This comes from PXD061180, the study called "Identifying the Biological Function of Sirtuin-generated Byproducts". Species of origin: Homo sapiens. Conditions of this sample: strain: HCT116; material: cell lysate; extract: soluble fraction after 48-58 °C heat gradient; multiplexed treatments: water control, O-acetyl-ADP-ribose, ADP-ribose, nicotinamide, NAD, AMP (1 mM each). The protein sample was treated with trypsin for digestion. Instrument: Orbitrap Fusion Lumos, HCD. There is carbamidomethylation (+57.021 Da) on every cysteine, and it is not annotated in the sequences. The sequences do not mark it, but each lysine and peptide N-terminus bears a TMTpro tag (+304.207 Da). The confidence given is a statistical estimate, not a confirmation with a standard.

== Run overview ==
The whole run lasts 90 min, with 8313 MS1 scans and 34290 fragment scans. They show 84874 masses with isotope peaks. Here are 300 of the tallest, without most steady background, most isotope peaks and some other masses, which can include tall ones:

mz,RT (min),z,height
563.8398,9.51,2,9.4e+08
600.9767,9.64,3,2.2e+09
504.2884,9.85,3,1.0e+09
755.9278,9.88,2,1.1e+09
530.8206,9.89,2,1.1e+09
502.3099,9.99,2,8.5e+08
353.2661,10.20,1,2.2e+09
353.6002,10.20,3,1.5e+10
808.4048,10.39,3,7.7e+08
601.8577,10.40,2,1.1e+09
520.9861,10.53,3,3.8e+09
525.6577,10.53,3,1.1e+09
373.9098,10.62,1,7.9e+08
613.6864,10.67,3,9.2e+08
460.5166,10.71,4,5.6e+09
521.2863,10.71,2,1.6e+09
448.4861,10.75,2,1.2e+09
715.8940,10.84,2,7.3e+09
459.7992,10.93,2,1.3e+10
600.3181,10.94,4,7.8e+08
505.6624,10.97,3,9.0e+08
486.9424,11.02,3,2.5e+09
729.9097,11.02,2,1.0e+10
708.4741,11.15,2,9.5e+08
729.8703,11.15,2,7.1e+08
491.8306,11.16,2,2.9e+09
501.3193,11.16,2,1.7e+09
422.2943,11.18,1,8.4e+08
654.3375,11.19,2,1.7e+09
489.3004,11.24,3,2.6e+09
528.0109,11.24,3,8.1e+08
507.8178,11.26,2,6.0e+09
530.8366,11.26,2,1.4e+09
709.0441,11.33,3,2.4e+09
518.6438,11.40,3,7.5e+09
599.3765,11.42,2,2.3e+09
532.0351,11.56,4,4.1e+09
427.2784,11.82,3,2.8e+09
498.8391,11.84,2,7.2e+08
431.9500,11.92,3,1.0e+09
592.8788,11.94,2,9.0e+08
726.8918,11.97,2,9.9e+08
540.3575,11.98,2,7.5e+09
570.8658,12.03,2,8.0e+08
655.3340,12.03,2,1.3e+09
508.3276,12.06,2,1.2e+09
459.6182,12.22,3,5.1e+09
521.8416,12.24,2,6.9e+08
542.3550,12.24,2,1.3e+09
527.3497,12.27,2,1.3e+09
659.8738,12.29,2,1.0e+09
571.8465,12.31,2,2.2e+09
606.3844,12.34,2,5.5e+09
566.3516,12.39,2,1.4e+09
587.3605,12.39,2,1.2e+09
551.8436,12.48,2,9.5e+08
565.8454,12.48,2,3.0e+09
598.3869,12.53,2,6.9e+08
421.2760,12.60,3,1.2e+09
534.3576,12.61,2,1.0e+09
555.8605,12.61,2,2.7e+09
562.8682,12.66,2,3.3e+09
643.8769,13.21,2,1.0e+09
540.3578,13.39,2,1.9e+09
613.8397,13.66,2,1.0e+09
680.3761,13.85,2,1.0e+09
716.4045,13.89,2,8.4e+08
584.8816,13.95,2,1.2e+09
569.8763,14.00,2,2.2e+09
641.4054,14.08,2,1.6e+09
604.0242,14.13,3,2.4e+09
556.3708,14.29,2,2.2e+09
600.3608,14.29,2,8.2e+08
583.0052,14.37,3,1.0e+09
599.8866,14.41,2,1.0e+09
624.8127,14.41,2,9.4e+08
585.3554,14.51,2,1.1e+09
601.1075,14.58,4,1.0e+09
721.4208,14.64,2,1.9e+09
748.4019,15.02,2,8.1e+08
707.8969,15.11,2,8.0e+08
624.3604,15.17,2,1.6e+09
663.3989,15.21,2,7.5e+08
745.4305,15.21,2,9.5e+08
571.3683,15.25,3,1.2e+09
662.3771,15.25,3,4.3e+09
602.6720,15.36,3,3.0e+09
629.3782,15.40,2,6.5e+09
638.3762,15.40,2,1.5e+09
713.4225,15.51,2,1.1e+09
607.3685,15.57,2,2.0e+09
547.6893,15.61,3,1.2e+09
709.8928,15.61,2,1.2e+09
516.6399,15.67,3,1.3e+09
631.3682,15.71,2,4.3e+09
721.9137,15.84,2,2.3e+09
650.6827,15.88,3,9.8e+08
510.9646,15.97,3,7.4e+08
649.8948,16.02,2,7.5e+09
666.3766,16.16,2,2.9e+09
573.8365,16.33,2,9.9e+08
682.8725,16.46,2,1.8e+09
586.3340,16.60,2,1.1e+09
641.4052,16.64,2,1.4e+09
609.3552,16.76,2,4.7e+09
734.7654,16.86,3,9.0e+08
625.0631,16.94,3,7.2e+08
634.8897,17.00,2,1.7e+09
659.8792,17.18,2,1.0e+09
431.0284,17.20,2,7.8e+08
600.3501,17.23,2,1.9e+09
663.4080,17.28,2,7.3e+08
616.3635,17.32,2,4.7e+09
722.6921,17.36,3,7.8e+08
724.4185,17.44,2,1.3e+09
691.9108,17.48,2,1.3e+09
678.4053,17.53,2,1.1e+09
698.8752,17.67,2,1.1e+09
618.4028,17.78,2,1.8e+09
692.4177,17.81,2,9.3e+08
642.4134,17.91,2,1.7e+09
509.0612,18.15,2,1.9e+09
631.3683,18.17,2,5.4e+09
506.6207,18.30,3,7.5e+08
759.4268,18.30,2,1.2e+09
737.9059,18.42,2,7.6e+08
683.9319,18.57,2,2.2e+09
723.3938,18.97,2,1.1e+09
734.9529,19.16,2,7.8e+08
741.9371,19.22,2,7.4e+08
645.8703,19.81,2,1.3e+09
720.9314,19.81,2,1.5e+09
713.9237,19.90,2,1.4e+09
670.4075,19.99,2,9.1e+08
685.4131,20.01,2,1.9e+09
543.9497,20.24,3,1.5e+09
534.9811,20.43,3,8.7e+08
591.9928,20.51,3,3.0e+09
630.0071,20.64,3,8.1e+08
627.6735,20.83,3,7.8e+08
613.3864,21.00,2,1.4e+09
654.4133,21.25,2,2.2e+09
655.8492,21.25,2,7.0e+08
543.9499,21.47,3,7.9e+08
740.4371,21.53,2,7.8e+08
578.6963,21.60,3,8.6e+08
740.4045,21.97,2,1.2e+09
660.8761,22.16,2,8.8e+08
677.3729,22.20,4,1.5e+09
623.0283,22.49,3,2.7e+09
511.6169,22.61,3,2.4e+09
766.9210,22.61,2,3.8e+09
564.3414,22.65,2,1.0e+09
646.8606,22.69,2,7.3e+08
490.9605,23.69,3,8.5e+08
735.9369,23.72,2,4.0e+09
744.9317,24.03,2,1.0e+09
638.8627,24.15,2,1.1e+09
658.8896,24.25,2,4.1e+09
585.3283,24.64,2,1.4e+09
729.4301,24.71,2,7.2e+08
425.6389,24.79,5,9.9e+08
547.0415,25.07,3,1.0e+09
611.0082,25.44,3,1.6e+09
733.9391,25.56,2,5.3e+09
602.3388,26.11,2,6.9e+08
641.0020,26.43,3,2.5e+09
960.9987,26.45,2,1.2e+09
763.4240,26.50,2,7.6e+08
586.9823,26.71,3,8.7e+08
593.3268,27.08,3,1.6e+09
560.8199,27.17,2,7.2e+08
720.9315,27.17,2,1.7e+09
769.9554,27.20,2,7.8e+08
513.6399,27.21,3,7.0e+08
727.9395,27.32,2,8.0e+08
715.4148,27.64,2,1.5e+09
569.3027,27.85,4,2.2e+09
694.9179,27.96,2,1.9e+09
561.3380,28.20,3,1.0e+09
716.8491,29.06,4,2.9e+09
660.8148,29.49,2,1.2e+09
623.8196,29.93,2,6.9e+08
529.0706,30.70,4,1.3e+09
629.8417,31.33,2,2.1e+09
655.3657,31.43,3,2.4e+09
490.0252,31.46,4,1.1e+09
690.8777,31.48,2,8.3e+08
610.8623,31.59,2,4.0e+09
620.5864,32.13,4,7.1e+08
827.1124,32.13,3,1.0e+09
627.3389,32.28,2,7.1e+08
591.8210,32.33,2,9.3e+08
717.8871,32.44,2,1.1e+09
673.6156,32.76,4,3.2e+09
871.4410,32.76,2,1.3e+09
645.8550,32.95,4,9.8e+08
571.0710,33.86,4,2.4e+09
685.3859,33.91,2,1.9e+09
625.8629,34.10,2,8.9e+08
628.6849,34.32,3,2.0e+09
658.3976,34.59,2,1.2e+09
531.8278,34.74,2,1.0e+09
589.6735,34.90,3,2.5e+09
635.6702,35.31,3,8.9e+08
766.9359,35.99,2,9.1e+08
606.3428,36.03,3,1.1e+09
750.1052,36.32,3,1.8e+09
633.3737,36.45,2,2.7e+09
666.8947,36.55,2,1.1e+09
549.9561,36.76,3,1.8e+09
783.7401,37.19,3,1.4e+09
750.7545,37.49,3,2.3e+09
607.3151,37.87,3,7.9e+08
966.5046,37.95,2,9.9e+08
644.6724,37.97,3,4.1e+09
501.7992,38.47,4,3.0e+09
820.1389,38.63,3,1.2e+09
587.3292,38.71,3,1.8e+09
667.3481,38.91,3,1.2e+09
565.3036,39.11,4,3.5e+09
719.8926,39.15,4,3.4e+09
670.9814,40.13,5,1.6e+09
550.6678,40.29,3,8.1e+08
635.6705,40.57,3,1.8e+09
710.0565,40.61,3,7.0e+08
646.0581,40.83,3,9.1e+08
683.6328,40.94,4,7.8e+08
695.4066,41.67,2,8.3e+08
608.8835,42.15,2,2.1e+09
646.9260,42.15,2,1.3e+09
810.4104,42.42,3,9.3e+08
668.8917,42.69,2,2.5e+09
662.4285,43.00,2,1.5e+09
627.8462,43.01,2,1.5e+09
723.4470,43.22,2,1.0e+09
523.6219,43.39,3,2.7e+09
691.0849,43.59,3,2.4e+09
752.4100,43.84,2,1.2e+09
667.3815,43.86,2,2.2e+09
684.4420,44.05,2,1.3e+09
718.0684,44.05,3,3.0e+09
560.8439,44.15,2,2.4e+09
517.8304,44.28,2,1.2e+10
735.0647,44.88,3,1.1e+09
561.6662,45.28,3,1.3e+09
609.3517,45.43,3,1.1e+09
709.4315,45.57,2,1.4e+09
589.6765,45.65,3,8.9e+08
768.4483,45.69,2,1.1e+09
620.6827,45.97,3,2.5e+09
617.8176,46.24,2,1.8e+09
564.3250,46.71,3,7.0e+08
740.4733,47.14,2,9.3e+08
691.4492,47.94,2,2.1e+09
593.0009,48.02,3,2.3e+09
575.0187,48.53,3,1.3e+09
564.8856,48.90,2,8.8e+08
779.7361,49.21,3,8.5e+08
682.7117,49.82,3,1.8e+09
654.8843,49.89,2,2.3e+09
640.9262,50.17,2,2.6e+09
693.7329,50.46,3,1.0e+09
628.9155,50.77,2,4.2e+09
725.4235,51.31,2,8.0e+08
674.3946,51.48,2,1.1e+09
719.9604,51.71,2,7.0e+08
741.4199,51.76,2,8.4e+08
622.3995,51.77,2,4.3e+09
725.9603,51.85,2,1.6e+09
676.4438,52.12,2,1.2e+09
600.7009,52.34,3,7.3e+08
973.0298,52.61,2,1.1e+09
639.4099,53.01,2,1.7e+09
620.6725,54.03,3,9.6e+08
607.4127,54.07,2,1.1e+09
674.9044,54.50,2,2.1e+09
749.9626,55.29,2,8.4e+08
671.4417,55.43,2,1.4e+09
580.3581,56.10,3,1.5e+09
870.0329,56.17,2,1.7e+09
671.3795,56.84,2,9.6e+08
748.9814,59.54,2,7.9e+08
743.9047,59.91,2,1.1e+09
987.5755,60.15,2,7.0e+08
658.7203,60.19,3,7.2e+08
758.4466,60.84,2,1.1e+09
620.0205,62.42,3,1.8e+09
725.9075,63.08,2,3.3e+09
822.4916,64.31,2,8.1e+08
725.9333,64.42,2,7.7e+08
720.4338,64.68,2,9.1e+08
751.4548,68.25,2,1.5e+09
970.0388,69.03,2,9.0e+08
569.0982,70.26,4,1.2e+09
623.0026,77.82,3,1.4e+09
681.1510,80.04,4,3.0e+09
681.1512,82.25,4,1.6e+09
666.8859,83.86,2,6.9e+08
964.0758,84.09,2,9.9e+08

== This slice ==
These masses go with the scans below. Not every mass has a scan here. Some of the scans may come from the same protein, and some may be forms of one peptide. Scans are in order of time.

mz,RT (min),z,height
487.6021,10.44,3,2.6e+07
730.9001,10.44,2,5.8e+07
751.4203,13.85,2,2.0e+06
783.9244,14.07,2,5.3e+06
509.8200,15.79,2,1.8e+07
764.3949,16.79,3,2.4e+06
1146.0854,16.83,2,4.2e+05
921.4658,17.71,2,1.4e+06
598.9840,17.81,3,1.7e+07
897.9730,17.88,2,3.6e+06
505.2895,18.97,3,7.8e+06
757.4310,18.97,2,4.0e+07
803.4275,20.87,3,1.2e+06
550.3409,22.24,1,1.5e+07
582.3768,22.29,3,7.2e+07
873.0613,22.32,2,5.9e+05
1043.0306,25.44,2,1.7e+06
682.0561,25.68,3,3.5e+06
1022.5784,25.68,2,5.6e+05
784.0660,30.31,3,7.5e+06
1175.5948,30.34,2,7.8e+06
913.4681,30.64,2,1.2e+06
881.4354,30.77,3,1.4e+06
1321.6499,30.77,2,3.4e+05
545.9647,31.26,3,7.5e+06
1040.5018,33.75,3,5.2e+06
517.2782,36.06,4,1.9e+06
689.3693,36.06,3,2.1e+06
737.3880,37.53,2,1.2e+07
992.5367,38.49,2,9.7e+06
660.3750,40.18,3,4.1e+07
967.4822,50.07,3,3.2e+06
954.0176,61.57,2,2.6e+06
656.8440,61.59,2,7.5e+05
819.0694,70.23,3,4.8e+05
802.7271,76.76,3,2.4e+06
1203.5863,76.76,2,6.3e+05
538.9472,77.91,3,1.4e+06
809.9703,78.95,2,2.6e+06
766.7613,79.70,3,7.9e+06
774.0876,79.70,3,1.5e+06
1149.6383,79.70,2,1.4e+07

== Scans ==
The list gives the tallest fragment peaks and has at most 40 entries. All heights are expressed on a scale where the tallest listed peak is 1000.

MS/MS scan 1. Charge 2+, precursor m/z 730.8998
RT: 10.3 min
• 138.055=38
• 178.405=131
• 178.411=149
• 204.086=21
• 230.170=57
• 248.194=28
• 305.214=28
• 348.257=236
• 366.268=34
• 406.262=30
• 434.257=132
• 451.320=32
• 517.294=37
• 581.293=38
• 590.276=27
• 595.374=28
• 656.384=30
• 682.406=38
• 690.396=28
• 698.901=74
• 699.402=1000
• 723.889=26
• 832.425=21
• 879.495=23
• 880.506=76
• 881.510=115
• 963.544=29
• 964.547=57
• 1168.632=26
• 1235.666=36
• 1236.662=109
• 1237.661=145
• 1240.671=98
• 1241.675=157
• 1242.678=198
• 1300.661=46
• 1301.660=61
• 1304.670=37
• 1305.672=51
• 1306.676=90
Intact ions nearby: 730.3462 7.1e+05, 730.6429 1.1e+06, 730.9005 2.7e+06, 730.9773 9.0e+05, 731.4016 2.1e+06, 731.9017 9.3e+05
Likeliest peptide: EM(ox)PTSGSK, 0.90
Protein: Bifunctional glutamate/proline--tRNA ligase (EPRS1, P07814)
Peak identities:
- 451.320: y1
- 595.374: y3
- 682.406: y4
- 880.506: y6
- 434.257: b1
- 581.293: b2
- 963.544: y7-CH4SO
- 517.294: b2-CH4SO
- 406.262: a1
- 698.901: precursor-CH4SO²⁺
- 305.214: intact tag

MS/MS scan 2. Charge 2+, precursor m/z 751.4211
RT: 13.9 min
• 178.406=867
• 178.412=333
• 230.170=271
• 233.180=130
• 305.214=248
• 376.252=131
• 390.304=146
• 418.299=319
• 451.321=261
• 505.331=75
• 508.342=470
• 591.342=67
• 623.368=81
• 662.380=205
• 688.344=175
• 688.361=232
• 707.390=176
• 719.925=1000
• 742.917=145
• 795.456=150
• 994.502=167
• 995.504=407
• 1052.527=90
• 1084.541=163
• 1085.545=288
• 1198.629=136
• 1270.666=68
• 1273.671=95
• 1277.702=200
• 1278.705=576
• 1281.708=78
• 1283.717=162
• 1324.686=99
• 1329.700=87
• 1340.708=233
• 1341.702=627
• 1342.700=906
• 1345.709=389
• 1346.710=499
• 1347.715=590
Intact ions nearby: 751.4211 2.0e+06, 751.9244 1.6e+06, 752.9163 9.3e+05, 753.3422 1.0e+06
Likeliest peptide: ISSDTADGK, 0.99
Protein: Zinc finger protein 507 (ZNF507, Q8TCN5)
Peak identities:
- 451.321: y1
- 508.342: y2
- 623.368: y3
- 795.456: y5
- 1084.541: y8
- 418.299: b1
- 505.331: b2
- 707.390: b4
- 994.502: b7
- 390.304: a1
- 305.214: intact tag

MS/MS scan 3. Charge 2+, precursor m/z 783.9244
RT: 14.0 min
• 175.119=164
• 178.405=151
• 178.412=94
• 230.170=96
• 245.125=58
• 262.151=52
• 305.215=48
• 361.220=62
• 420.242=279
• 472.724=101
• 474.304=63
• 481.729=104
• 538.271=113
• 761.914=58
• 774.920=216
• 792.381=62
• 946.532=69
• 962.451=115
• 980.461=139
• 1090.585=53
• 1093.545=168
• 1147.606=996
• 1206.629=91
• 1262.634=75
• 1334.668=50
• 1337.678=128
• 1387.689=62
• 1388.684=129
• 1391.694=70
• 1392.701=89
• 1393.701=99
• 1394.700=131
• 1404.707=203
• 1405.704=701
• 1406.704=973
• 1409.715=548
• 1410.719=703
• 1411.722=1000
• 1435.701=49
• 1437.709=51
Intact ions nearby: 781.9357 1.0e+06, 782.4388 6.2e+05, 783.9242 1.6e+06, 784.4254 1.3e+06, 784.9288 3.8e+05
Likeliest peptide: DGGSGNSTIIVSR, 0.99
Protein: E3 ubiquitin-protein ligase HUWE1 (HUWE1, Q7Z6Z7)
Peak identities:
- 175.119: y1
- 262.151: y2
- 361.220: y3
- 474.304: y4
- 946.532: y9
- 1090.585: y11
- 1147.606: y12
- 420.242: b1
- 792.381: b6
- 980.461: b8
- 1093.545: b9
- 1206.629: b10
- 245.125: y2-NH3
- 962.451: b8-H2O
- 774.920: precursor-H2O²⁺
- 305.215: intact tag

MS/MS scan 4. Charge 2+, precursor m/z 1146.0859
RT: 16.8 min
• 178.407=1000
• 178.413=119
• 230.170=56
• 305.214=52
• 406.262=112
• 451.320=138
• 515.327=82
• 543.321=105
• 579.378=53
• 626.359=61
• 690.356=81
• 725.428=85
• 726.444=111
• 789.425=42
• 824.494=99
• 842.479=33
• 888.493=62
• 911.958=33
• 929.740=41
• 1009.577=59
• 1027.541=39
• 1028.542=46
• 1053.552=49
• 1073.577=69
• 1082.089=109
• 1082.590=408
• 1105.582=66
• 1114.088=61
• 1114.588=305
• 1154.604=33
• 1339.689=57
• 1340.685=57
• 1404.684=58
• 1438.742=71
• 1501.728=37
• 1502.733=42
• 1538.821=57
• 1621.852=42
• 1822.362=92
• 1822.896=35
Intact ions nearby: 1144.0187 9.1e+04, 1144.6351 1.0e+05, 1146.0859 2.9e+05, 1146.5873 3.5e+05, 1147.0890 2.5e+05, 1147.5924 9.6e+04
Likeliest peptide: THM(ox)VVANTM(ox)EDFQK, 0.99
Protein: Bifunctional glutamate/proline--tRNA ligase (EPRS1, P07814)
Peak identities:
- 451.320: y1
- 579.378: y2
- 726.444: y3
- 406.262: b1
- 543.321: b2
- 690.356: b3
- 789.425: b4
- 888.493: b5
- 1073.577: b7
- 1053.552: y6-CH4SO
- 1154.604: y7-CH4SO
- 1339.689: y9-CH4SO
- 1438.742: y10-CH4SO
- 626.359: b3-CH4SO
- 725.428: b4-CH4SO
- 824.494: b5-CH4SO
- 1009.577: b7-CH4SO
- 1501.728: b11-CH4SO
- 515.327: a2
- 1114.088: precursor-CH4SO²⁺
- 305.214: intact tag
- 1340.685: y9-CH4SO isotope
- 1502.733: b11-CH4SO isotope

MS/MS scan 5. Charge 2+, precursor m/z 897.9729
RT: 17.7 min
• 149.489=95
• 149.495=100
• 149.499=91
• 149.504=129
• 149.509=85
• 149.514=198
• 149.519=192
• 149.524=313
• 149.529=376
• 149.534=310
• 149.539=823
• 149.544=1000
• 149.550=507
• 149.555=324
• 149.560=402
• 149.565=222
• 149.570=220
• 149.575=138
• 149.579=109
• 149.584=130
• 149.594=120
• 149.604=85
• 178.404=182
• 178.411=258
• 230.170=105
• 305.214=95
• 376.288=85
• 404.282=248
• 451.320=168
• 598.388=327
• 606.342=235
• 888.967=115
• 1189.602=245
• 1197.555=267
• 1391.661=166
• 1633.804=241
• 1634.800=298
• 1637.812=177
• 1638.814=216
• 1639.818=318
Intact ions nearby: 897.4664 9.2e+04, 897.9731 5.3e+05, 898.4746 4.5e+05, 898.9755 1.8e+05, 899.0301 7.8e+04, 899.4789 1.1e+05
Likeliest peptide: VSDGGSSSTDFK, 0.90
Protein: E3 ubiquitin-protein ligase HUWE1 (HUWE1, Q7Z6Z7)
Peak identities:
- 451.320: y1
- 598.388: y2
- 1189.602: y9
- 1391.661: y11
- 404.282: b1
- 606.342: b3
- 1197.555: b10
- 376.288: a1
- 888.967: precursor-H2O²⁺
- 305.214: intact tag

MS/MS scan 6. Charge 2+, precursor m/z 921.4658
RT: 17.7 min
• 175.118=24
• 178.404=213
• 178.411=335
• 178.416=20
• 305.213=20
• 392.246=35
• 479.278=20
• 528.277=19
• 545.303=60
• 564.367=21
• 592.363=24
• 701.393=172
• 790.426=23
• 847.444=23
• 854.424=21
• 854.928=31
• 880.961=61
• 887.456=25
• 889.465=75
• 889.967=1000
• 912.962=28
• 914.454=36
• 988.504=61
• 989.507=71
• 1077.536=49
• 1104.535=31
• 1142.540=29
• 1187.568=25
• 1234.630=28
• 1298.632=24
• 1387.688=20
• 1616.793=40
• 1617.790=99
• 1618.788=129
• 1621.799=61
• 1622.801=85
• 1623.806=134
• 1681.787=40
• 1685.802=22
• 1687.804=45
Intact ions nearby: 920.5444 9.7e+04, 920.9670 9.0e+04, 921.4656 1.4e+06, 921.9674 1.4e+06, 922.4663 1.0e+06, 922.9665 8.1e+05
Likeliest peptide: SSLM(ox)DTADGVPVSSR, 0.99
Protein: Disco-interacting protein 2 homolog B (DIP2B, Q9P265)
Peak identities:
- 175.118: y1
- 545.303: y5
- 701.393: y7
- 887.456: y9
- 988.504: y10
- 392.246: b1
- 479.278: b2
- 592.363: b3
- 854.424: b5
- 528.277: y5-NH3
- 790.426: b5-CH4SO
- 1077.536: b8-CH4SO
- 564.367: a3
- 889.465: precursor-CH4SO²⁺
- 305.213: intact tag
- 989.507: y10 isotope

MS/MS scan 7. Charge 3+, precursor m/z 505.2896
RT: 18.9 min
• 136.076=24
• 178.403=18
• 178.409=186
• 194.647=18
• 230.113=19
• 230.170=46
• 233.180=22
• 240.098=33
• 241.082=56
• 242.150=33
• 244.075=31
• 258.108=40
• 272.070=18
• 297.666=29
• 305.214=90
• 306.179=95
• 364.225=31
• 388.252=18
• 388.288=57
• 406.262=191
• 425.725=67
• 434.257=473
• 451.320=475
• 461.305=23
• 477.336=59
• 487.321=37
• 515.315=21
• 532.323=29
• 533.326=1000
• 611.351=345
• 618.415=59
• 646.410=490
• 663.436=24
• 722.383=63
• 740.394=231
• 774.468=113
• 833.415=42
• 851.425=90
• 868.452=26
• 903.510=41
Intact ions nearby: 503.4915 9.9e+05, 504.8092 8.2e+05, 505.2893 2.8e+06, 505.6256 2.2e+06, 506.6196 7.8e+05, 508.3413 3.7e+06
Likeliest peptide: EVLQECK, 0.99
Protein: Protein Dr1 (DR1, Q01658)
Peak identities:
- 451.320: y1
- 611.351: y2
- 306.179: y2²⁺
- 740.394: y3
- 868.452: y4
- 434.257: b1
- 533.326: b2
- 646.410: b3
- 774.468: b4
- 903.510: b5
- 297.666: y2-NH3²⁺
- 722.383: y3-H2O
- 851.425: y4-NH3
- 425.725: y4-H2O²⁺
- 515.315: b2-H2O
- 406.262: a1
- 618.415: a3
- 230.113: QE-CO internal
- 240.098: QE-H2O internal
- 242.150: LQ internal
- 258.108: QE internal
- 305.214: intact tag

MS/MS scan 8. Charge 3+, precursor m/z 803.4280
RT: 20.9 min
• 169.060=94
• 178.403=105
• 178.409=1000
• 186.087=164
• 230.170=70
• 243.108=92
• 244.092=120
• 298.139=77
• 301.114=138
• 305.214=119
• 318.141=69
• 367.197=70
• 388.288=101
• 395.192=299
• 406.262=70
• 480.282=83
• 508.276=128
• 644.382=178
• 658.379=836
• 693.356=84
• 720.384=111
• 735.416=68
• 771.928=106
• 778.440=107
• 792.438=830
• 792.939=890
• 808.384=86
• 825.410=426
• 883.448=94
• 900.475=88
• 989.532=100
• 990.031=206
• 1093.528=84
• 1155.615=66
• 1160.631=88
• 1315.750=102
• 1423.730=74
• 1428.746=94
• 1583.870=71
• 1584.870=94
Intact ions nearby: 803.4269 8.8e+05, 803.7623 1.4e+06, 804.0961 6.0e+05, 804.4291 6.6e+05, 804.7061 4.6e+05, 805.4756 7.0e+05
Likeliest peptide: TGQEYKPGNPPAEIGQN, 0.99
Protein: Bifunctional glutamate/proline--tRNA ligase (EPRS1, P07814)
Peak identities:
- 318.141: y3
- 825.410: y8
- 1093.528: y11
- 406.262: b1
- 720.384: b4
- 883.448: b5
- 1315.750: b6
- 658.379: b6²⁺
- 735.416: b8²⁺
- 1583.870: b9
- 792.438: b9²⁺
- 989.532: b13²⁺
- 243.108: y2-H2O
- 244.092: y2-NH3
- 301.114: y3-NH3
- 808.384: y8-NH3
- 900.475: y14-H2O²⁺
- 186.087: GQ internal
- 298.139: PAE internal
- 395.192: PPAE internal
- 508.276: PPAEI internal
- 305.214: intact tag
- 792.939: b9²⁺ isotope
- 990.031: b13²⁺ isotope
- 1584.870: b9 isotope

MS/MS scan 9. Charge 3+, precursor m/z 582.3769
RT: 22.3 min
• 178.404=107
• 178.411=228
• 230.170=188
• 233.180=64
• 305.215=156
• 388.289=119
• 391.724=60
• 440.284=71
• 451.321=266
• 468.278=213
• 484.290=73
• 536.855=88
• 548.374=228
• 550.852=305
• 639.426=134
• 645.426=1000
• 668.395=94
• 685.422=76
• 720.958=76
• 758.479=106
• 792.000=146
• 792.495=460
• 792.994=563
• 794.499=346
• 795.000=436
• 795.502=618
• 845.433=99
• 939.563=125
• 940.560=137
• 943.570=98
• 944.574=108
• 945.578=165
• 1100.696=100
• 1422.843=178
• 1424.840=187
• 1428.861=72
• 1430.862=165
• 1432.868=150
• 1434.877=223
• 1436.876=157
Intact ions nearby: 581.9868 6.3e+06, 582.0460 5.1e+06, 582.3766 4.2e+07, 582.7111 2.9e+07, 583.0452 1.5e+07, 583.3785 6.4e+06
Likeliest peptide: YLSKPPK, 0.99
Protein: Disco-interacting protein 2 homolog B (DIP2B, Q9P265)
Peak identities:
- 451.321: y1
- 548.374: y2
- 645.426: y3
- 639.426: y6²⁺
- 468.278: b1
- 668.395: b3
- 1100.696: b4
- 550.852: b4²⁺
- 440.284: a1
- 305.215: intact tag

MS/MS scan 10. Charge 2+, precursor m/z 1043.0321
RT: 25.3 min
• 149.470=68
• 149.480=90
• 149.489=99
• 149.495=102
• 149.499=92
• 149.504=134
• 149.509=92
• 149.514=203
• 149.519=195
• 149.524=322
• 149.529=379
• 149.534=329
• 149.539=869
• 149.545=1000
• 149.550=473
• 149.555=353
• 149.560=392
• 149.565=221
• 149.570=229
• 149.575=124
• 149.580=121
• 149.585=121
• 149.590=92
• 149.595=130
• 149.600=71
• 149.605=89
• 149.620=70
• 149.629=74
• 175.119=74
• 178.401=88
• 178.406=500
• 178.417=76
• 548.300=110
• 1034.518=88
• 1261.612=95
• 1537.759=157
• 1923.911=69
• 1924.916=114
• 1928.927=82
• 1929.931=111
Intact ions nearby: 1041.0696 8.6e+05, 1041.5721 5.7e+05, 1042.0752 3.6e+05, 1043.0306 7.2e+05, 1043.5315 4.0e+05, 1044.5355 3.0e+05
Likeliest peptide: QDYLNGAVSGSVQATDR, 0.60
Protein: Ubiquitin-conjugating enzyme E2 Q1 (UBE2Q1, Q7Z7E8), if the peptide is right
Peak identities:
- 175.119: y1
- 1261.612: y13
- 1537.759: y15
- 548.300: b2
- 1034.518: precursor-NH3²⁺

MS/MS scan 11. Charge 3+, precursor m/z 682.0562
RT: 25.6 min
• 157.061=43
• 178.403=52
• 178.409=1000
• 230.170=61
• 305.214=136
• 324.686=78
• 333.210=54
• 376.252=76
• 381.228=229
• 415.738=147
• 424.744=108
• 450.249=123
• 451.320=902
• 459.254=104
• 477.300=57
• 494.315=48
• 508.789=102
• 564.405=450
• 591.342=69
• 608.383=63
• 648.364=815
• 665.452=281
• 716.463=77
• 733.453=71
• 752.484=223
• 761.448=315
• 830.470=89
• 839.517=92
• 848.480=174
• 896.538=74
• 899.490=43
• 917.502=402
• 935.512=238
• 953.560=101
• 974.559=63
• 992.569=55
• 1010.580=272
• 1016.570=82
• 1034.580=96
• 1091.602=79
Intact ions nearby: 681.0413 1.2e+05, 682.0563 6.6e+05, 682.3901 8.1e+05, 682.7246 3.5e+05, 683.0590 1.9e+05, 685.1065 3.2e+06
Likeliest peptide: ATGGGLSSVGGGSSTIK, 0.99
Protein: Keratin, type II cytoskeletal 6B (KRT6B, P04259) (or a close relative), a common contaminant
Peak identities:
- 451.320: y1
- 564.405: y2
- 665.452: y3
- 752.484: y4
- 839.517: y5
- 896.538: y6
- 953.560: y7
- 1010.580: y8
- 376.252: b1
- 477.300: b2
- 591.342: b4
- 648.364: b5
- 761.448: b6
- 848.480: b7
- 935.512: b8
- 1034.580: b9
- 1091.602: b10
- 992.569: y8-H2O
- 830.470: b7-H2O
- 917.502: b8-H2O
- 1016.570: b9-H2O
- 733.453: a6
- 305.214: intact tag

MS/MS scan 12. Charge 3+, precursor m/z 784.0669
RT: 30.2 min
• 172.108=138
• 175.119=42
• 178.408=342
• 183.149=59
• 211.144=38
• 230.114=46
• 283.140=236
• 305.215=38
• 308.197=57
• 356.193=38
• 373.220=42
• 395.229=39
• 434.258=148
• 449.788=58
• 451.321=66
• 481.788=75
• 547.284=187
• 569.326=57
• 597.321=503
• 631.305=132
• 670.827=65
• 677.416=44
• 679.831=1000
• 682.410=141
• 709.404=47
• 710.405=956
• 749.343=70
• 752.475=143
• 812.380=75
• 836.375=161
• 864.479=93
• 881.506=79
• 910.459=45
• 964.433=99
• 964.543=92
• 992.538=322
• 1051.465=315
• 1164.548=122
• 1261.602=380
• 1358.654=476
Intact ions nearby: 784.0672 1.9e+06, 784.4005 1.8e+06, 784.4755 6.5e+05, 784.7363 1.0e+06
Likeliest peptide: EYIPGQPPLSQSSDSSPTR, 0.99
Protein: Bifunctional glutamate/proline--tRNA ligase (EPRS1, P07814)
Peak identities:
- 175.119: y1
- 373.220: y3
- 547.284: y5
- 749.343: y7
- 836.375: y8
- 964.433: y9
- 1051.465: y10
- 1164.548: y11
- 1261.602: y12
- 631.305: y12²⁺
- 1358.654: y13
- 679.831: y13²⁺
- 434.258: b1
- 597.321: b2
- 710.405: b3
- 864.479: b5
- 992.538: b6
- 356.193: y3-NH3
- 670.827: y13-H2O²⁺
- 812.380: y16-NH3²⁺
- 569.326: a2
- 682.410: a3
- 964.543: a6
- 183.149: IP-CO internal
- 211.144: IP internal
- 283.140: PGQ internal
- 308.197: PPL internal
- 395.229: PPLS internal
- 305.215: intact tag

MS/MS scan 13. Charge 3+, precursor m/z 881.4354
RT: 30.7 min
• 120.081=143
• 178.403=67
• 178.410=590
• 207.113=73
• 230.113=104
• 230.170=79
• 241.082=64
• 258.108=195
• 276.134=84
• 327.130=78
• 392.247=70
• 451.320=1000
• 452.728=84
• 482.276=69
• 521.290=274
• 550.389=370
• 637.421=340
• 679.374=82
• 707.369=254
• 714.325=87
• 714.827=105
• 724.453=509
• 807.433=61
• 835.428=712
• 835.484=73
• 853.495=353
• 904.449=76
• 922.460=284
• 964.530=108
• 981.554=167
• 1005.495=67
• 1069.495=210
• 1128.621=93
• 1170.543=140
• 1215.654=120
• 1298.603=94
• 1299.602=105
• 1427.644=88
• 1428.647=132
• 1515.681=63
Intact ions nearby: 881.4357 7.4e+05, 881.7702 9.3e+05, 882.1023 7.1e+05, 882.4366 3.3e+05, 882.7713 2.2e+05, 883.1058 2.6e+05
Likeliest peptide: SEWQSM(ox)TQESFQESSVK, 0.99
Protein: SUN domain-containing protein 2 (SUN2, Q9UH99)
Peak identities:
- 451.320: y1
- 550.389: y2
- 637.421: y3
- 724.453: y4
- 853.495: y5
- 981.554: y6
- 1128.621: y7
- 1215.654: y8
- 392.247: b1
- 521.290: b2
- 707.369: b3
- 835.428: b4
- 922.460: b5
- 1069.495: b6
- 1170.543: b7
- 1298.603: b8
- 1427.644: b9
- 835.484: y5-H2O
- 964.530: y6-NH3
- 482.276: y6-H2O²⁺
- 1005.495: b6-CH4SO
- 679.374: a3
- 807.433: a4
- 230.113: TQ internal
- 258.108: QE internal
- 276.134: FQ internal
- 120.081: Imm-F
- 1299.602: b8 isotope
- 1428.647: b9 isotope

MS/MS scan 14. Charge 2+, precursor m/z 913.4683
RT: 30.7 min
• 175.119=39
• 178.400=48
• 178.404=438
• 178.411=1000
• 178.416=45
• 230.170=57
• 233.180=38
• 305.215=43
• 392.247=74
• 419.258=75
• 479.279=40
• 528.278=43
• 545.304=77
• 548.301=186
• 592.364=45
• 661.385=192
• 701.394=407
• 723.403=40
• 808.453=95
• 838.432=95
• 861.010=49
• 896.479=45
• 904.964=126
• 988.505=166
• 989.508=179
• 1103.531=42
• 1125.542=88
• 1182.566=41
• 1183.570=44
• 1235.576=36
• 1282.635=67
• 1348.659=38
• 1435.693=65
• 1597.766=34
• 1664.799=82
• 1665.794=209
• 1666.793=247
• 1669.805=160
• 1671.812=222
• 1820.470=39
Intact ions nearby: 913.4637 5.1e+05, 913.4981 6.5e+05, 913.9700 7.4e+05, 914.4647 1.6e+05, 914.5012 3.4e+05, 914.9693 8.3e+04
Against scan 6, the neutral mass is about 15.99 Da lighter. Recurring here: that scan's b1, b2, b3, y1, y5, y7 and y10. Shifted by that mass: scan 6's b5 to 838.432.
Likeliest peptide: SSLMDTADGVPVSSR, 0.99
Protein: Disco-interacting protein 2 homolog B (DIP2B, Q9P265)
Peak identities:
- 175.119: y1
- 545.304: y5
- 701.394: y7
- 988.505: y10
- 1103.531: y11
- 392.247: b1
- 479.279: b2
- 592.364: b3
- 723.403: b4
- 838.432: b5
- 1125.542: b8
- 1182.566: b9
- 528.278: y5-NH3
- 305.215: intact tag
- 989.508: y10 isotope
- 1183.570: b9 isotope

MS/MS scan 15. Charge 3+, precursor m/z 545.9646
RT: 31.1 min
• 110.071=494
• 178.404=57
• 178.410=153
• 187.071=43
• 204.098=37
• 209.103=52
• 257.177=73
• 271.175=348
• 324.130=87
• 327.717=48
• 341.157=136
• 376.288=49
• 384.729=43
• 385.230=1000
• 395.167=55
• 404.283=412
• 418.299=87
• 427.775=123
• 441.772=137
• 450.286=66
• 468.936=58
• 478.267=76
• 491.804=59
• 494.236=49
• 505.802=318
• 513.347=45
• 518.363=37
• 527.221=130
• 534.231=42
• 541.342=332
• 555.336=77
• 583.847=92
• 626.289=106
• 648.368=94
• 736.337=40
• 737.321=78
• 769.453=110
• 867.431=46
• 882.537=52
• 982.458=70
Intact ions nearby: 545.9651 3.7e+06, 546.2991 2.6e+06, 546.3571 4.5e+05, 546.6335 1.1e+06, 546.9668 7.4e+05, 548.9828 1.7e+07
Likeliest peptide: VHLDIQVGEHAN, 0.99
Protein: Transmembrane emp24 domain-containing protein 4 (TMED4, Q7Z7H5) (or a close relative)
Peak identities:
- 204.098: y2
- 341.157: y3
- 527.221: y5
- 626.289: y6
- 867.431: y8
- 982.458: y9
- 404.283: b1
- 541.342: b2
- 271.175: b2²⁺
- 327.717: b3²⁺
- 769.453: b4
- 385.230: b4²⁺
- 882.537: b5
- 441.772: b5²⁺
- 505.802: b6²⁺
- 555.336: b7²⁺
- 583.847: b8²⁺
- 648.368: b9²⁺
- 187.071: y2-NH3
- 324.130: y3-NH3
- 736.337: y7-H2O
- 737.321: y7-NH3
- 376.288: a1
- 513.347: a2
- 209.103: HA internal
- 395.167: GEHA internal
- 110.071: Imm-H

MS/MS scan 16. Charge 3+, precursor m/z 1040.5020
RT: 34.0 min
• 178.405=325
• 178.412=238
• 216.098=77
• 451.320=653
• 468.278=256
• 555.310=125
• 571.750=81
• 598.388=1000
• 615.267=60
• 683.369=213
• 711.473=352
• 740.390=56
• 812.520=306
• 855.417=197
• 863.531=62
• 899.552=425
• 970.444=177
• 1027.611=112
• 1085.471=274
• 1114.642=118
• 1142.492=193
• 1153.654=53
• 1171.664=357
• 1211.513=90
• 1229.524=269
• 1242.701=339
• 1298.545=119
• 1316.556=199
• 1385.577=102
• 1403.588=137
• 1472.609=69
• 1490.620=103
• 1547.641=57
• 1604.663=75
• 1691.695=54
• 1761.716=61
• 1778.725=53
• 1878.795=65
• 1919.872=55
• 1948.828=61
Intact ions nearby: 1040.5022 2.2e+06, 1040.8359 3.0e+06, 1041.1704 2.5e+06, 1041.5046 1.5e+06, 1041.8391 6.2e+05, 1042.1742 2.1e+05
Likeliest peptide: YSQGDDDGSSSSGGSSVAGSQSTLFK, 0.99
Protein: SUN domain-containing protein 2 (SUN2, Q9UH99)
Peak identities:
- 451.320: y1
- 598.388: y2
- 711.473: y3
- 812.520: y4
- 899.552: y5
- 1027.611: y6
- 1114.642: y7
- 1171.664: y8
- 1242.701: y9
- 468.278: b1
- 555.310: b2
- 683.369: b3
- 740.390: b4
- 855.417: b5
- 970.444: b6
- 1085.471: b7
- 1142.492: b8
- 1229.524: b9
- 1316.556: b10
- 1403.588: b11
- 1490.620: b12
- 1547.641: b13
- 1604.663: b14
- 1691.695: b15
- 1778.725: b16
- 1948.828: b18
- 1153.654: y8-H2O
- 1211.513: b9-H2O
- 1298.545: b10-H2O
- 1385.577: b11-H2O
- 1472.609: b12-H2O
- 216.098: SQ internal

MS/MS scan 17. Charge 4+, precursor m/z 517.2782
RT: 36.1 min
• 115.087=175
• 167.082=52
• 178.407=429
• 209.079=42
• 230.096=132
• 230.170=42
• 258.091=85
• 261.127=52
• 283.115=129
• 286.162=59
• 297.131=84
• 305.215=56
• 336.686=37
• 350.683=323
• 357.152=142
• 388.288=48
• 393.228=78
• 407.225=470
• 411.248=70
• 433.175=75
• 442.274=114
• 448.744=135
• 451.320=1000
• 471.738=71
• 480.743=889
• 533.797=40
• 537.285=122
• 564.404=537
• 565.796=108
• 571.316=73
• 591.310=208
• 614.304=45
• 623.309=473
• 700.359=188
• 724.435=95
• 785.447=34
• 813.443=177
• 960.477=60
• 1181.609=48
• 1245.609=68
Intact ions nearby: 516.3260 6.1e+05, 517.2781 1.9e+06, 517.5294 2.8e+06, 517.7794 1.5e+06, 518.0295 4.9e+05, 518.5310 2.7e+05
Likeliest peptide: HEELM(ox)LGDPCLK, 0.99
Protein: Bifunctional glutamate/proline--tRNA ligase (EPRS1, P07814)
Peak identities:
- 451.320: y1
- 564.404: y2
- 724.435: y3
- 411.248: y4²⁺
- 442.274: b1
- 571.316: b2
- 286.162: b2²⁺
- 700.359: b3
- 350.683: b3²⁺
- 813.443: b4
- 407.225: b4²⁺
- 960.477: b5
- 480.743: b5²⁺
- 537.285: b6²⁺
- 565.796: b7²⁺
- 1245.609: b8
- 623.309: b8²⁺
- 471.738: b5-H2O²⁺
- 1181.609: b8-CH4SO
- 614.304: b8-H2O²⁺
- 785.447: a4
- 230.096: PC-CO internal
- 258.091: PC internal
- 261.127: LM(ox) internal
- 433.175: M(ox)LGD internal
- 305.215: intact tag

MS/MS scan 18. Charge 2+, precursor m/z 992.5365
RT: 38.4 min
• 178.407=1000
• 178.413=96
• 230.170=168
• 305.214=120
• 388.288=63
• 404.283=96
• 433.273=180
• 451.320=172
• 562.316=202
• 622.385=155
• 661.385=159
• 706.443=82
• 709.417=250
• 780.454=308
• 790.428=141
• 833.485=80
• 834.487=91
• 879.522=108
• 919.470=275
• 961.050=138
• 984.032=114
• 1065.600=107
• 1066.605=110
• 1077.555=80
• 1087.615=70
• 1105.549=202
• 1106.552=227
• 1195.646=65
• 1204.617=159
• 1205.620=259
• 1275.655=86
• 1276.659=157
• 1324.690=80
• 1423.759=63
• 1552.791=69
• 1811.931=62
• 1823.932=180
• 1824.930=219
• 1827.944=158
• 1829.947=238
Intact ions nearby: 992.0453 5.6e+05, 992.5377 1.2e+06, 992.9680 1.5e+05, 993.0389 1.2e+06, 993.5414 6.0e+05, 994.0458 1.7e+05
Likeliest peptide: QEVEEWVASGNK, 0.99
Protein: Bifunctional methylenetetrahydrofolate dehydrogenase/cyclohydrolase, mitochondrial (MTHFD2, P13995)
Peak identities:
- 451.320: y1
- 622.385: y3
- 709.417: y4
- 780.454: y5
- 879.522: y6
- 1065.600: y7
- 433.273: b1
- 562.316: b2
- 661.385: b3
- 790.428: b4
- 919.470: b5
- 1105.549: b6
- 1204.617: b7
- 1275.655: b8
- 1077.555: a6
- 984.032: precursor-NH3²⁺
- 305.214: intact tag
- 1066.605: y7 isotope
- 1106.552: b6 isotope

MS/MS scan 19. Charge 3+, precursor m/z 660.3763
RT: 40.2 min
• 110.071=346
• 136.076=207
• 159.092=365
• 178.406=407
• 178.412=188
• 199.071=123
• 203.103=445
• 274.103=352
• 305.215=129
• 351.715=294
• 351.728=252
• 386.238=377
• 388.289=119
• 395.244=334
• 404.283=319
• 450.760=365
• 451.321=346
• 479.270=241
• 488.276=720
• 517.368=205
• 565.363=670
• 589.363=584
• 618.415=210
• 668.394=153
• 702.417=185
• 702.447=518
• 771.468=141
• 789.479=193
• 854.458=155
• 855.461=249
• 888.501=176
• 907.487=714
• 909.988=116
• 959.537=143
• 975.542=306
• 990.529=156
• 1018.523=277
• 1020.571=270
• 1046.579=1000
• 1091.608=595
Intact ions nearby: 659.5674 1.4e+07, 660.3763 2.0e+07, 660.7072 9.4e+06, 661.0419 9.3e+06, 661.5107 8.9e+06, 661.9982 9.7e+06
Likeliest peptide: VITCEIAWHNK, 0.90
Protein: Chromatin assembly factor 1 subunit B (CHAF1B, Q13112)
Peak identities:
- 451.321: y1
- 565.363: y2
- 702.417: y3
- 351.715: y3²⁺
- 888.501: y4
- 959.537: y5
- 404.283: b1
- 517.368: b2
- 618.415: b3
- 907.487: b5
- 1020.571: b6
- 1091.608: b7
- 110.071: Imm-H
- 159.092: Imm-W
- 305.215: intact tag

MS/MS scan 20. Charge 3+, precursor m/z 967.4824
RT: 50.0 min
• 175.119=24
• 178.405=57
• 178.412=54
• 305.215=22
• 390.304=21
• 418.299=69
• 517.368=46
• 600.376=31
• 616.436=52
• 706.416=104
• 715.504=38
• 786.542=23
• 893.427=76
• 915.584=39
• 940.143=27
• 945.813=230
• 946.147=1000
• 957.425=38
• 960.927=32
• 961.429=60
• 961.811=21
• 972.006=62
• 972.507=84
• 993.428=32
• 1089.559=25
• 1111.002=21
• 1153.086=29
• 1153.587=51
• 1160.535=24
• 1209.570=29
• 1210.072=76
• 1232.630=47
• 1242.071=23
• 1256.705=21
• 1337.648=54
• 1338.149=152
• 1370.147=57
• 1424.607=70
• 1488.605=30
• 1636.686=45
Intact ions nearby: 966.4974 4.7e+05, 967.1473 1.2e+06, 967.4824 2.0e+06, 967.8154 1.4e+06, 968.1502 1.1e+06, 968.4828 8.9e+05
Likeliest peptide: IVVVAEQRPDASEEDSFQWM(ox)SR selected as M+1, 0.95 or IVVVAEQRPDASEEDSFQW(ox)MSR selected as M+1, 0.05
Protein: Disco-interacting protein 2 homolog B (DIP2B, Q9P265)
Peak identities (first sequence):
- 175.119: y1
- 957.425: y7
- 1488.605: y12
- 418.299: b1
- 517.368: b2
- 616.436: b3
- 715.504: b4
- 786.542: b5
- 915.584: b6
- 600.376: b8²⁺
- 706.416: b10²⁺
- 972.006: b15²⁺
- 1153.086: b18²⁺
- 893.427: y7-CH4SO
- 1424.607: y12-CH4SO
- 1636.686: y14-CH4SO
- 390.304: a1
- 945.813: precursor-CH4SO³⁺
- 305.215: intact tag
- 946.147: precursor-CH4SO³⁺ isotope
- 972.507: b15²⁺ isotope
- 1153.587: b18²⁺ isotope

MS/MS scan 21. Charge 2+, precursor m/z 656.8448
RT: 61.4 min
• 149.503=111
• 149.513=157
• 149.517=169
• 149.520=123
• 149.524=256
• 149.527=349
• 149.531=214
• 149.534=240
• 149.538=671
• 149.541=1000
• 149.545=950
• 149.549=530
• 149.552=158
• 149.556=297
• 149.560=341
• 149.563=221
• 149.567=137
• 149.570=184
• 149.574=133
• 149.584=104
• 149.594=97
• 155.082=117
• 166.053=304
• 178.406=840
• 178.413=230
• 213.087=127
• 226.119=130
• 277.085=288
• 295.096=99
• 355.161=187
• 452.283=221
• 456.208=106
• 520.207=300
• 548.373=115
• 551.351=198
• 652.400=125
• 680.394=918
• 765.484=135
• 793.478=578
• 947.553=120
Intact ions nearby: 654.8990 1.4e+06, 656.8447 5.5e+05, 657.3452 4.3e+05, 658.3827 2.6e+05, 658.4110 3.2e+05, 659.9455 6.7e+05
Likeliest peptide: FVELPGAEM(ox), 0.99
Protein: Bifunctional glutamate/proline--tRNA ligase (EPRS1, P07814)
Peak identities:
- 166.053: y1
- 295.096: y2
- 520.207: y5
- 452.283: b1
- 551.351: b2
- 680.394: b3
- 793.478: b4
- 947.553: b6
- 277.085: y2-H2O
- 456.208: y5-CH4SO
- 652.400: a3
- 765.484: a4
- 226.119: PGA internal
- 355.161: PGAE internal

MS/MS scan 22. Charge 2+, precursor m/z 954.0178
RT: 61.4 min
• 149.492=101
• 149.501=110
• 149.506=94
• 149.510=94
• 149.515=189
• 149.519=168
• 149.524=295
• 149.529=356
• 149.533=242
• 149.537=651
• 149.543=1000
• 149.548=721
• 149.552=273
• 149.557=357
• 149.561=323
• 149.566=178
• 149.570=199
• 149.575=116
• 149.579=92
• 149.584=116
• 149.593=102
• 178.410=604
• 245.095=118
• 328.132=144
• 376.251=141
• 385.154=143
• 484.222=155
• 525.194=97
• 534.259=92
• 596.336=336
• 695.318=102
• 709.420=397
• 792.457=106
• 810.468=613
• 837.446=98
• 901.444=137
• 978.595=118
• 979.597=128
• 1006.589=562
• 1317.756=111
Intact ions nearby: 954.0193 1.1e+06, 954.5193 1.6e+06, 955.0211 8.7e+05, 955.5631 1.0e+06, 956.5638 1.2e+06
Likeliest peptide: AGYITPVPGGVGPM(ox)TVA, 0.80
Protein: Bifunctional methylenetetrahydrofolate dehydrogenase/cyclohydrolase, mitochondrial (MTHFD2, P13995), if the peptide is right
Peak identities:
- 534.259: y5
- 901.444: y10
- 376.251: b1
- 596.336: b3
- 709.420: b4
- 810.468: b5
- 1006.589: b7
- 837.446: y10-CH4SO
- 792.457: b5-H2O
- 978.595: a7
- 979.597: a7 isotope

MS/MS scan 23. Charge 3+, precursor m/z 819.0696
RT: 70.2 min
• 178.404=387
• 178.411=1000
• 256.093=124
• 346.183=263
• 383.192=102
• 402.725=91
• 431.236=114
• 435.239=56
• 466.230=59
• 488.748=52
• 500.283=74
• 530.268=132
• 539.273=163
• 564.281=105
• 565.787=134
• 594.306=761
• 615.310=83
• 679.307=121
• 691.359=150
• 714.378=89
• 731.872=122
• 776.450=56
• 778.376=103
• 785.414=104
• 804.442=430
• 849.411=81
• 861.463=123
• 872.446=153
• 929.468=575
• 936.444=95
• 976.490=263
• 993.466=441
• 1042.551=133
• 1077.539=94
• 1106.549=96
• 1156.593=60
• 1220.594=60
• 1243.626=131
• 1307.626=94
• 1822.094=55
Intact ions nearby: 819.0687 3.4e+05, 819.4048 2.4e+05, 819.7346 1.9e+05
Likeliest peptide: SSDPLGDTASNLGSAVDELM(ox)R, 0.99
Protein: E3 ubiquitin-protein ligase HUWE1 (HUWE1, Q7Z6Z7)
Peak identities:
- 435.239: y3
- 564.281: y4
- 679.307: y5
- 778.376: y6
- 849.411: y7
- 936.444: y8
- 993.466: y9
- 1106.549: y10
- 1220.594: y11
- 1307.626: y12
- 594.306: b3
- 691.359: b4
- 804.442: b5
- 861.463: b6
- 976.490: b7
- 1077.539: b8
- 500.283: y4-CH4SO
- 615.310: y5-CH4SO
- 714.378: y6-CH4SO
- 785.414: y7-CH4SO
- 872.446: y8-CH4SO
- 929.468: y9-CH4SO
- 1042.551: y10-CH4SO
- 1156.593: y11-CH4SO
- 1243.626: y12-CH4SO
- 776.450: a5
- 383.192: DPLG internal

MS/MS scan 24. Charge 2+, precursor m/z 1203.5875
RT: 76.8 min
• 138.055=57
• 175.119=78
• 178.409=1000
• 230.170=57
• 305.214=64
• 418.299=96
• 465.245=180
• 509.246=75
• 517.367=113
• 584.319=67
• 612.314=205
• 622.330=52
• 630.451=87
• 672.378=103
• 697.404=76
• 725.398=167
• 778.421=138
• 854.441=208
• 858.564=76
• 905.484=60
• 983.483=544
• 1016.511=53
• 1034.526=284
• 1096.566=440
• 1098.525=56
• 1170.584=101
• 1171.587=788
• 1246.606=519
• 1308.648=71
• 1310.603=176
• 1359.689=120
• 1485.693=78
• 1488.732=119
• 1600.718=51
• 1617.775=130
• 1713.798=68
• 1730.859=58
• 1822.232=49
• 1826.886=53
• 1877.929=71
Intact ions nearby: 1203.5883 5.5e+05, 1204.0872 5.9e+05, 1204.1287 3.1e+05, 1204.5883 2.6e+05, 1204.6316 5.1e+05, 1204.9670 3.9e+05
Likeliest peptide: CFIEEIPDETM(ox)VIGNYR, 0.99
Protein: Transmembrane emp24 domain-containing protein 4 (TMED4, Q7Z7H5) (or a close relative)
Peak identities:
- 175.119: y1
- 509.246: y4
- 622.330: y5
- 1098.525: y9
- 1310.603: y11
- 465.245: b1
- 612.314: b2
- 725.398: b3
- 854.441: b4
- 983.483: b5
- 1096.566: b6
- 1308.648: b8
- 905.484: y8-CH4SO
- 1034.526: y9-CH4SO
- 1246.606: y11-CH4SO
- 1359.689: y12-CH4SO
- 1488.732: y13-CH4SO
- 1617.775: y14-CH4SO
- 1730.859: y15-CH4SO
- 1877.929: y16-CH4SO
- 584.319: a2
- 697.404: a3
- 1171.587: precursor-CH4SO²⁺
- 305.214: intact tag

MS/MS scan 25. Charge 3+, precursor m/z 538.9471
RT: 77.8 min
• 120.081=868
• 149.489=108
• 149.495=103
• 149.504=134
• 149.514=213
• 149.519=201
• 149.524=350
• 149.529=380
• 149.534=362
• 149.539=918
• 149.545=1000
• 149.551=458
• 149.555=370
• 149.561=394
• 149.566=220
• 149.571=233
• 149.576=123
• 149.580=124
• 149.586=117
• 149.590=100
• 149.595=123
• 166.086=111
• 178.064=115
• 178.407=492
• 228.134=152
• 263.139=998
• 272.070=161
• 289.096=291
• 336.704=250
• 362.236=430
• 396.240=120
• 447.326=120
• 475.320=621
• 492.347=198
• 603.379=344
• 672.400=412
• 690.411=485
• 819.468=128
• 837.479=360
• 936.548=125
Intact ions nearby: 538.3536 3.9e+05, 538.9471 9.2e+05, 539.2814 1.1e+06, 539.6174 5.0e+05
Likeliest peptide: GLQSFVQCQPF, 0.99
Protein: E3 ubiquitin-protein ligase HUWE1 (HUWE1, Q7Z6Z7)
Peak identities:
- 166.086: y1
- 263.139: y2
- 362.236: b1
- 475.320: b2
- 603.379: b3
- 690.411: b4
- 837.479: b5
- 936.548: b6
- 672.400: b4-H2O
- 819.468: b5-H2O
- 447.326: a2
- 120.081: Imm-F

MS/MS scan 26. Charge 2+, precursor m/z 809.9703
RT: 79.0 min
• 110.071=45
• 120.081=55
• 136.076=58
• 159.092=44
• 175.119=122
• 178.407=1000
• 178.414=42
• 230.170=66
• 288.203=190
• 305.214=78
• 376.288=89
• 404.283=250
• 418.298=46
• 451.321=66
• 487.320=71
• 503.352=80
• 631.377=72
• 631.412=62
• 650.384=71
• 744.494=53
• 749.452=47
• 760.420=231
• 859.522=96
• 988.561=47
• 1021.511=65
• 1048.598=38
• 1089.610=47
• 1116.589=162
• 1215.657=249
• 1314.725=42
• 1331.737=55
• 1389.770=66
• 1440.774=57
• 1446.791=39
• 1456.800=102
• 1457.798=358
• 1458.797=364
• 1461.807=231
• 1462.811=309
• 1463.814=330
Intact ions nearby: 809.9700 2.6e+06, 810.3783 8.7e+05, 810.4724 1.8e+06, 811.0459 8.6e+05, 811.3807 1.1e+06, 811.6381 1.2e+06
Likeliest peptide: VVGALDETLELR, 0.99
Protein: Disco-interacting protein 2 homolog B (DIP2B, Q9P265)
Peak identities:
- 175.119: y1
- 288.203: y2
- 631.377: y5
- 760.420: y6
- 1116.589: y10
- 1215.657: y11
- 404.283: b1
- 503.352: b2
- 631.412: b4
- 744.494: b5
- 859.522: b6
- 988.561: b7
- 1089.610: b8
- 1331.737: b10
- 376.288: a1
- 305.214: intact tag

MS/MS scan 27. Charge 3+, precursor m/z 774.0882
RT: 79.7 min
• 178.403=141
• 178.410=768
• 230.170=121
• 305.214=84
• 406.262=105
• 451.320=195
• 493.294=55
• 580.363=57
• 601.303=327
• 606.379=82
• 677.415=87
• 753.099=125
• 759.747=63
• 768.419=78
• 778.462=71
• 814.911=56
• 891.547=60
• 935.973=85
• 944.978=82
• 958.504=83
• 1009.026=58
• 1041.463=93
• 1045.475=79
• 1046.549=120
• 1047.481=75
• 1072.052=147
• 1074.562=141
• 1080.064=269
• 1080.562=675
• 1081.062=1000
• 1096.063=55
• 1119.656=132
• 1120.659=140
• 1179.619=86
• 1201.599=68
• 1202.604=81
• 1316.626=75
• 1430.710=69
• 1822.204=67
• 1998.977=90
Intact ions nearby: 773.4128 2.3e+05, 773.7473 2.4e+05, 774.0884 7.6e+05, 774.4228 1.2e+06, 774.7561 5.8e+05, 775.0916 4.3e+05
Likeliest peptide: TSLATILDGGEENLEK plus a sodium ion in place of a proton (+21.982 Da), site not determined, 0.90
Protein: Negative elongation factor C/D (NELFCD, Q8IXH7)
Peak identities:
- 451.320: y1
- 580.363: y2
- 1201.599: y8
- 601.303: y8²⁺
- 1316.626: y9
- 406.262: b1
- 493.294: b2
- 606.379: b3
- 677.415: b4
- 778.462: b5
- 891.547: b6
- 1119.656: b8
- 768.419: precursor-NH3³⁺
- 305.214: intact tag
- 1120.659: b8 isotope
- 1202.604: y8 isotope

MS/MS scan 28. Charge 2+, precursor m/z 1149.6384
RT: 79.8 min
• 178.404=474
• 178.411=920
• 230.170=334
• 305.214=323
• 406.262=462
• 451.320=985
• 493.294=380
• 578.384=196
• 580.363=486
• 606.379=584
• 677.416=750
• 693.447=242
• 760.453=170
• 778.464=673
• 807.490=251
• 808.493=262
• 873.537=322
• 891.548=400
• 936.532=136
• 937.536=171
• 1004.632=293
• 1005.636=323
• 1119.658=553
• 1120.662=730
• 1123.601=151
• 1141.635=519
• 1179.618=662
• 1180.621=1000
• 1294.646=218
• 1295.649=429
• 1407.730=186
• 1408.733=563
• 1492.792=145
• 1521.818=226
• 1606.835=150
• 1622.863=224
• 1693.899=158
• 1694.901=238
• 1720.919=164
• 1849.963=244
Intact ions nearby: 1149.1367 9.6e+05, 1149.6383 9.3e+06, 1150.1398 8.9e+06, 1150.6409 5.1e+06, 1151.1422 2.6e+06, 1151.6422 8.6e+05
Against scan 27, this peptide measures about 21.98 Da lighter. Recurring here: that scan's b2, b3, b4, b5, b6, b8, y1 and y2. Moved by the same mass: scan 27's y8 to 1179.618, y9 to 1294.646.
Likeliest peptide: TSLATILDGGEENLEK, 0.99
Protein: Negative elongation factor C/D (NELFCD, Q8IXH7)
Peak identities:
- 451.320: y1
- 580.363: y2
- 693.447: y3
- 807.490: y4
- 936.532: y5
- 1179.618: y8
- 1294.646: y9
- 1407.730: y10
- 406.262: b1
- 493.294: b2
- 606.379: b3
- 677.416: b4
- 778.464: b5
- 891.548: b6
- 1004.632: b7
- 1119.658: b8
- 760.453: b5-H2O
- 873.537: b6-H2O
- 578.384: a3
- 305.214: intact tag
- 808.493: y4 isotope
- 1005.636: b7 isotope
- 1120.662: b8 isotope

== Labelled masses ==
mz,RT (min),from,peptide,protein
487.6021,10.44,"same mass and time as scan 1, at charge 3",EM(ox)PTSGSK,EPRS1
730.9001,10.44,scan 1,EM(ox)PTSGSK,EPRS1
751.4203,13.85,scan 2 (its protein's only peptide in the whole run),ISSDTADGK,ZNF507 (rests on one peptide)
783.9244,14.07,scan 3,DGGSGNSTIIVSR,HUWE1
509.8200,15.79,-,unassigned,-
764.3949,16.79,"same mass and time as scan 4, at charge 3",THM(ox)VVANTM(ox)EDFQK,EPRS1
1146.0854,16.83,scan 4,THM(ox)VVANTM(ox)EDFQK,EPRS1
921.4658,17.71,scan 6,SSLM(ox)DTADGVPVSSR,DIP2B
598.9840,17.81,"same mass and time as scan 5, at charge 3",VSDGGSSSTDFK,HUWE1
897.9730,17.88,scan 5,VSDGGSSSTDFK,HUWE1
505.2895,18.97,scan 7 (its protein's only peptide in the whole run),EVLQECK,DR1 (rests on one peptide)
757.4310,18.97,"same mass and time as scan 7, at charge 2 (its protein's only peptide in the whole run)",EVLQECK,DR1 (rests on one peptide)
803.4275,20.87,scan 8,TGQEYKPGNPPAEIGQN,EPRS1
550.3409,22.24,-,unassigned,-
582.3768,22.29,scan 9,YLSKPPK,DIP2B
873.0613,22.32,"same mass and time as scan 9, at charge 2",YLSKPPK,DIP2B
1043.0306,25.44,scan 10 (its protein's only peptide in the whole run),QDYLNGAVSGSVQATDR (uncertain),"UBE2Q1, if the peptide is right (rests on one peptide)"
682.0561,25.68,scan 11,ATGGGLSSVGGGSSTIK,"KRT6B (or a close relative), a contaminant"
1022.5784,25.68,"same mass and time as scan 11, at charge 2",ATGGGLSSVGGGSSTIK,"KRT6B (or a close relative), a contaminant"
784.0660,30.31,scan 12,EYIPGQPPLSQSSDSSPTR,EPRS1
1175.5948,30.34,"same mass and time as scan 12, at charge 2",EYIPGQPPLSQSSDSSPTR,EPRS1
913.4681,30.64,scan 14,SSLMDTADGVPVSSR,DIP2B
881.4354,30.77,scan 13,SEWQSM(ox)TQESFQESSVK,SUN2
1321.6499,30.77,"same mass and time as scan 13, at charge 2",SEWQSM(ox)TQESFQESSVK,SUN2
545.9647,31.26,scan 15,VHLDIQVGEHAN,TMED4 (or a close relative)
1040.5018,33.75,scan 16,YSQGDDDGSSSSGGSSVAGSQSTLFK,SUN2
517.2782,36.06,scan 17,HEELM(ox)LGDPCLK,EPRS1
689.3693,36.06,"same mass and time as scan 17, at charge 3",HEELM(ox)LGDPCLK,EPRS1
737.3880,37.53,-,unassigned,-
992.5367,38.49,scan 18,QEVEEWVASGNK,MTHFD2
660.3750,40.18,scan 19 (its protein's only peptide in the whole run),VITCEIAWHNK,CHAF1B (rests on one peptide)
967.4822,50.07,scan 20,IVVVAEQRPDASEEDSFQWM(ox)SR selected as M+1 (site uncertain),DIP2B
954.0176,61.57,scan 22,AGYITPVPGGVGPM(ox)TVA (uncertain),"MTHFD2, if the peptide is right"
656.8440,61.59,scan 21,FVELPGAEM(ox),EPRS1
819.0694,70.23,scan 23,SSDPLGDTASNLGSAVDELM(ox)R,HUWE1
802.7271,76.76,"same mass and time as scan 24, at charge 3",CFIEEIPDETM(ox)VIGNYR,TMED4 (or a close relative)
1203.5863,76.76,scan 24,CFIEEIPDETM(ox)VIGNYR,TMED4 (or a close relative)
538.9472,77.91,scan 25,GLQSFVQCQPF,HUWE1
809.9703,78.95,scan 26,VVGALDETLELR,DIP2B
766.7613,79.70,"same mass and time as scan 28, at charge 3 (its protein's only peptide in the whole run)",TSLATILDGGEENLEK,NELFCD (rests on one peptide)
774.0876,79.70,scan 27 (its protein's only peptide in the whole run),"TSLATILDGGEENLEK and a sodium ion in place of a proton (+21.982 Da), position not fixed by the fragments",NELFCD (rests on one peptide)
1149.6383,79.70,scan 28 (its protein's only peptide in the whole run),TSLATILDGGEENLEK,NELFCD (rests on one peptide)

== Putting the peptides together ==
- Scans 1, 4, 8, 12, 17 and 21: 6 peptides of Bifunctional glutamate/proline--tRNA ligase (EPRS1, P07814). These scans cover residues 187-195, 651-662, 709-716, 795-811, 871-889 and 1422-1435 of its 1512 residues.
- Scans 3, 5, 23 and 25: 4 peptides of E3 ubiquitin-protein ligase HUWE1 (HUWE1, Q7Z6Z7). These scans cover residues 617-627, 648-668, 2359-2371 and 3559-3570 of its 4374 residues.
- Scans 6, 9, 14, 20 and 26: 4 peptides of Disco-interacting protein 2 homolog B (DIP2B, Q9P265). These scans cover residues 258-272, 494-500, 859-880 and 1459-1470 of its 1576 residues.
- Scans 13 and 16: 2 peptides of SUN domain-containing protein 2 (SUN2, Q9UH99). These scans cover residues 11-36 and 393-409 of its 717 residues.
- Scans 15 and 24: 2 peptides of Transmembrane emp24 domain-containing protein 4 (TMED4, Q7Z7H5). These scans cover residues 41-57 and 131-142 of its 227 residues. Each could also come from a close relative.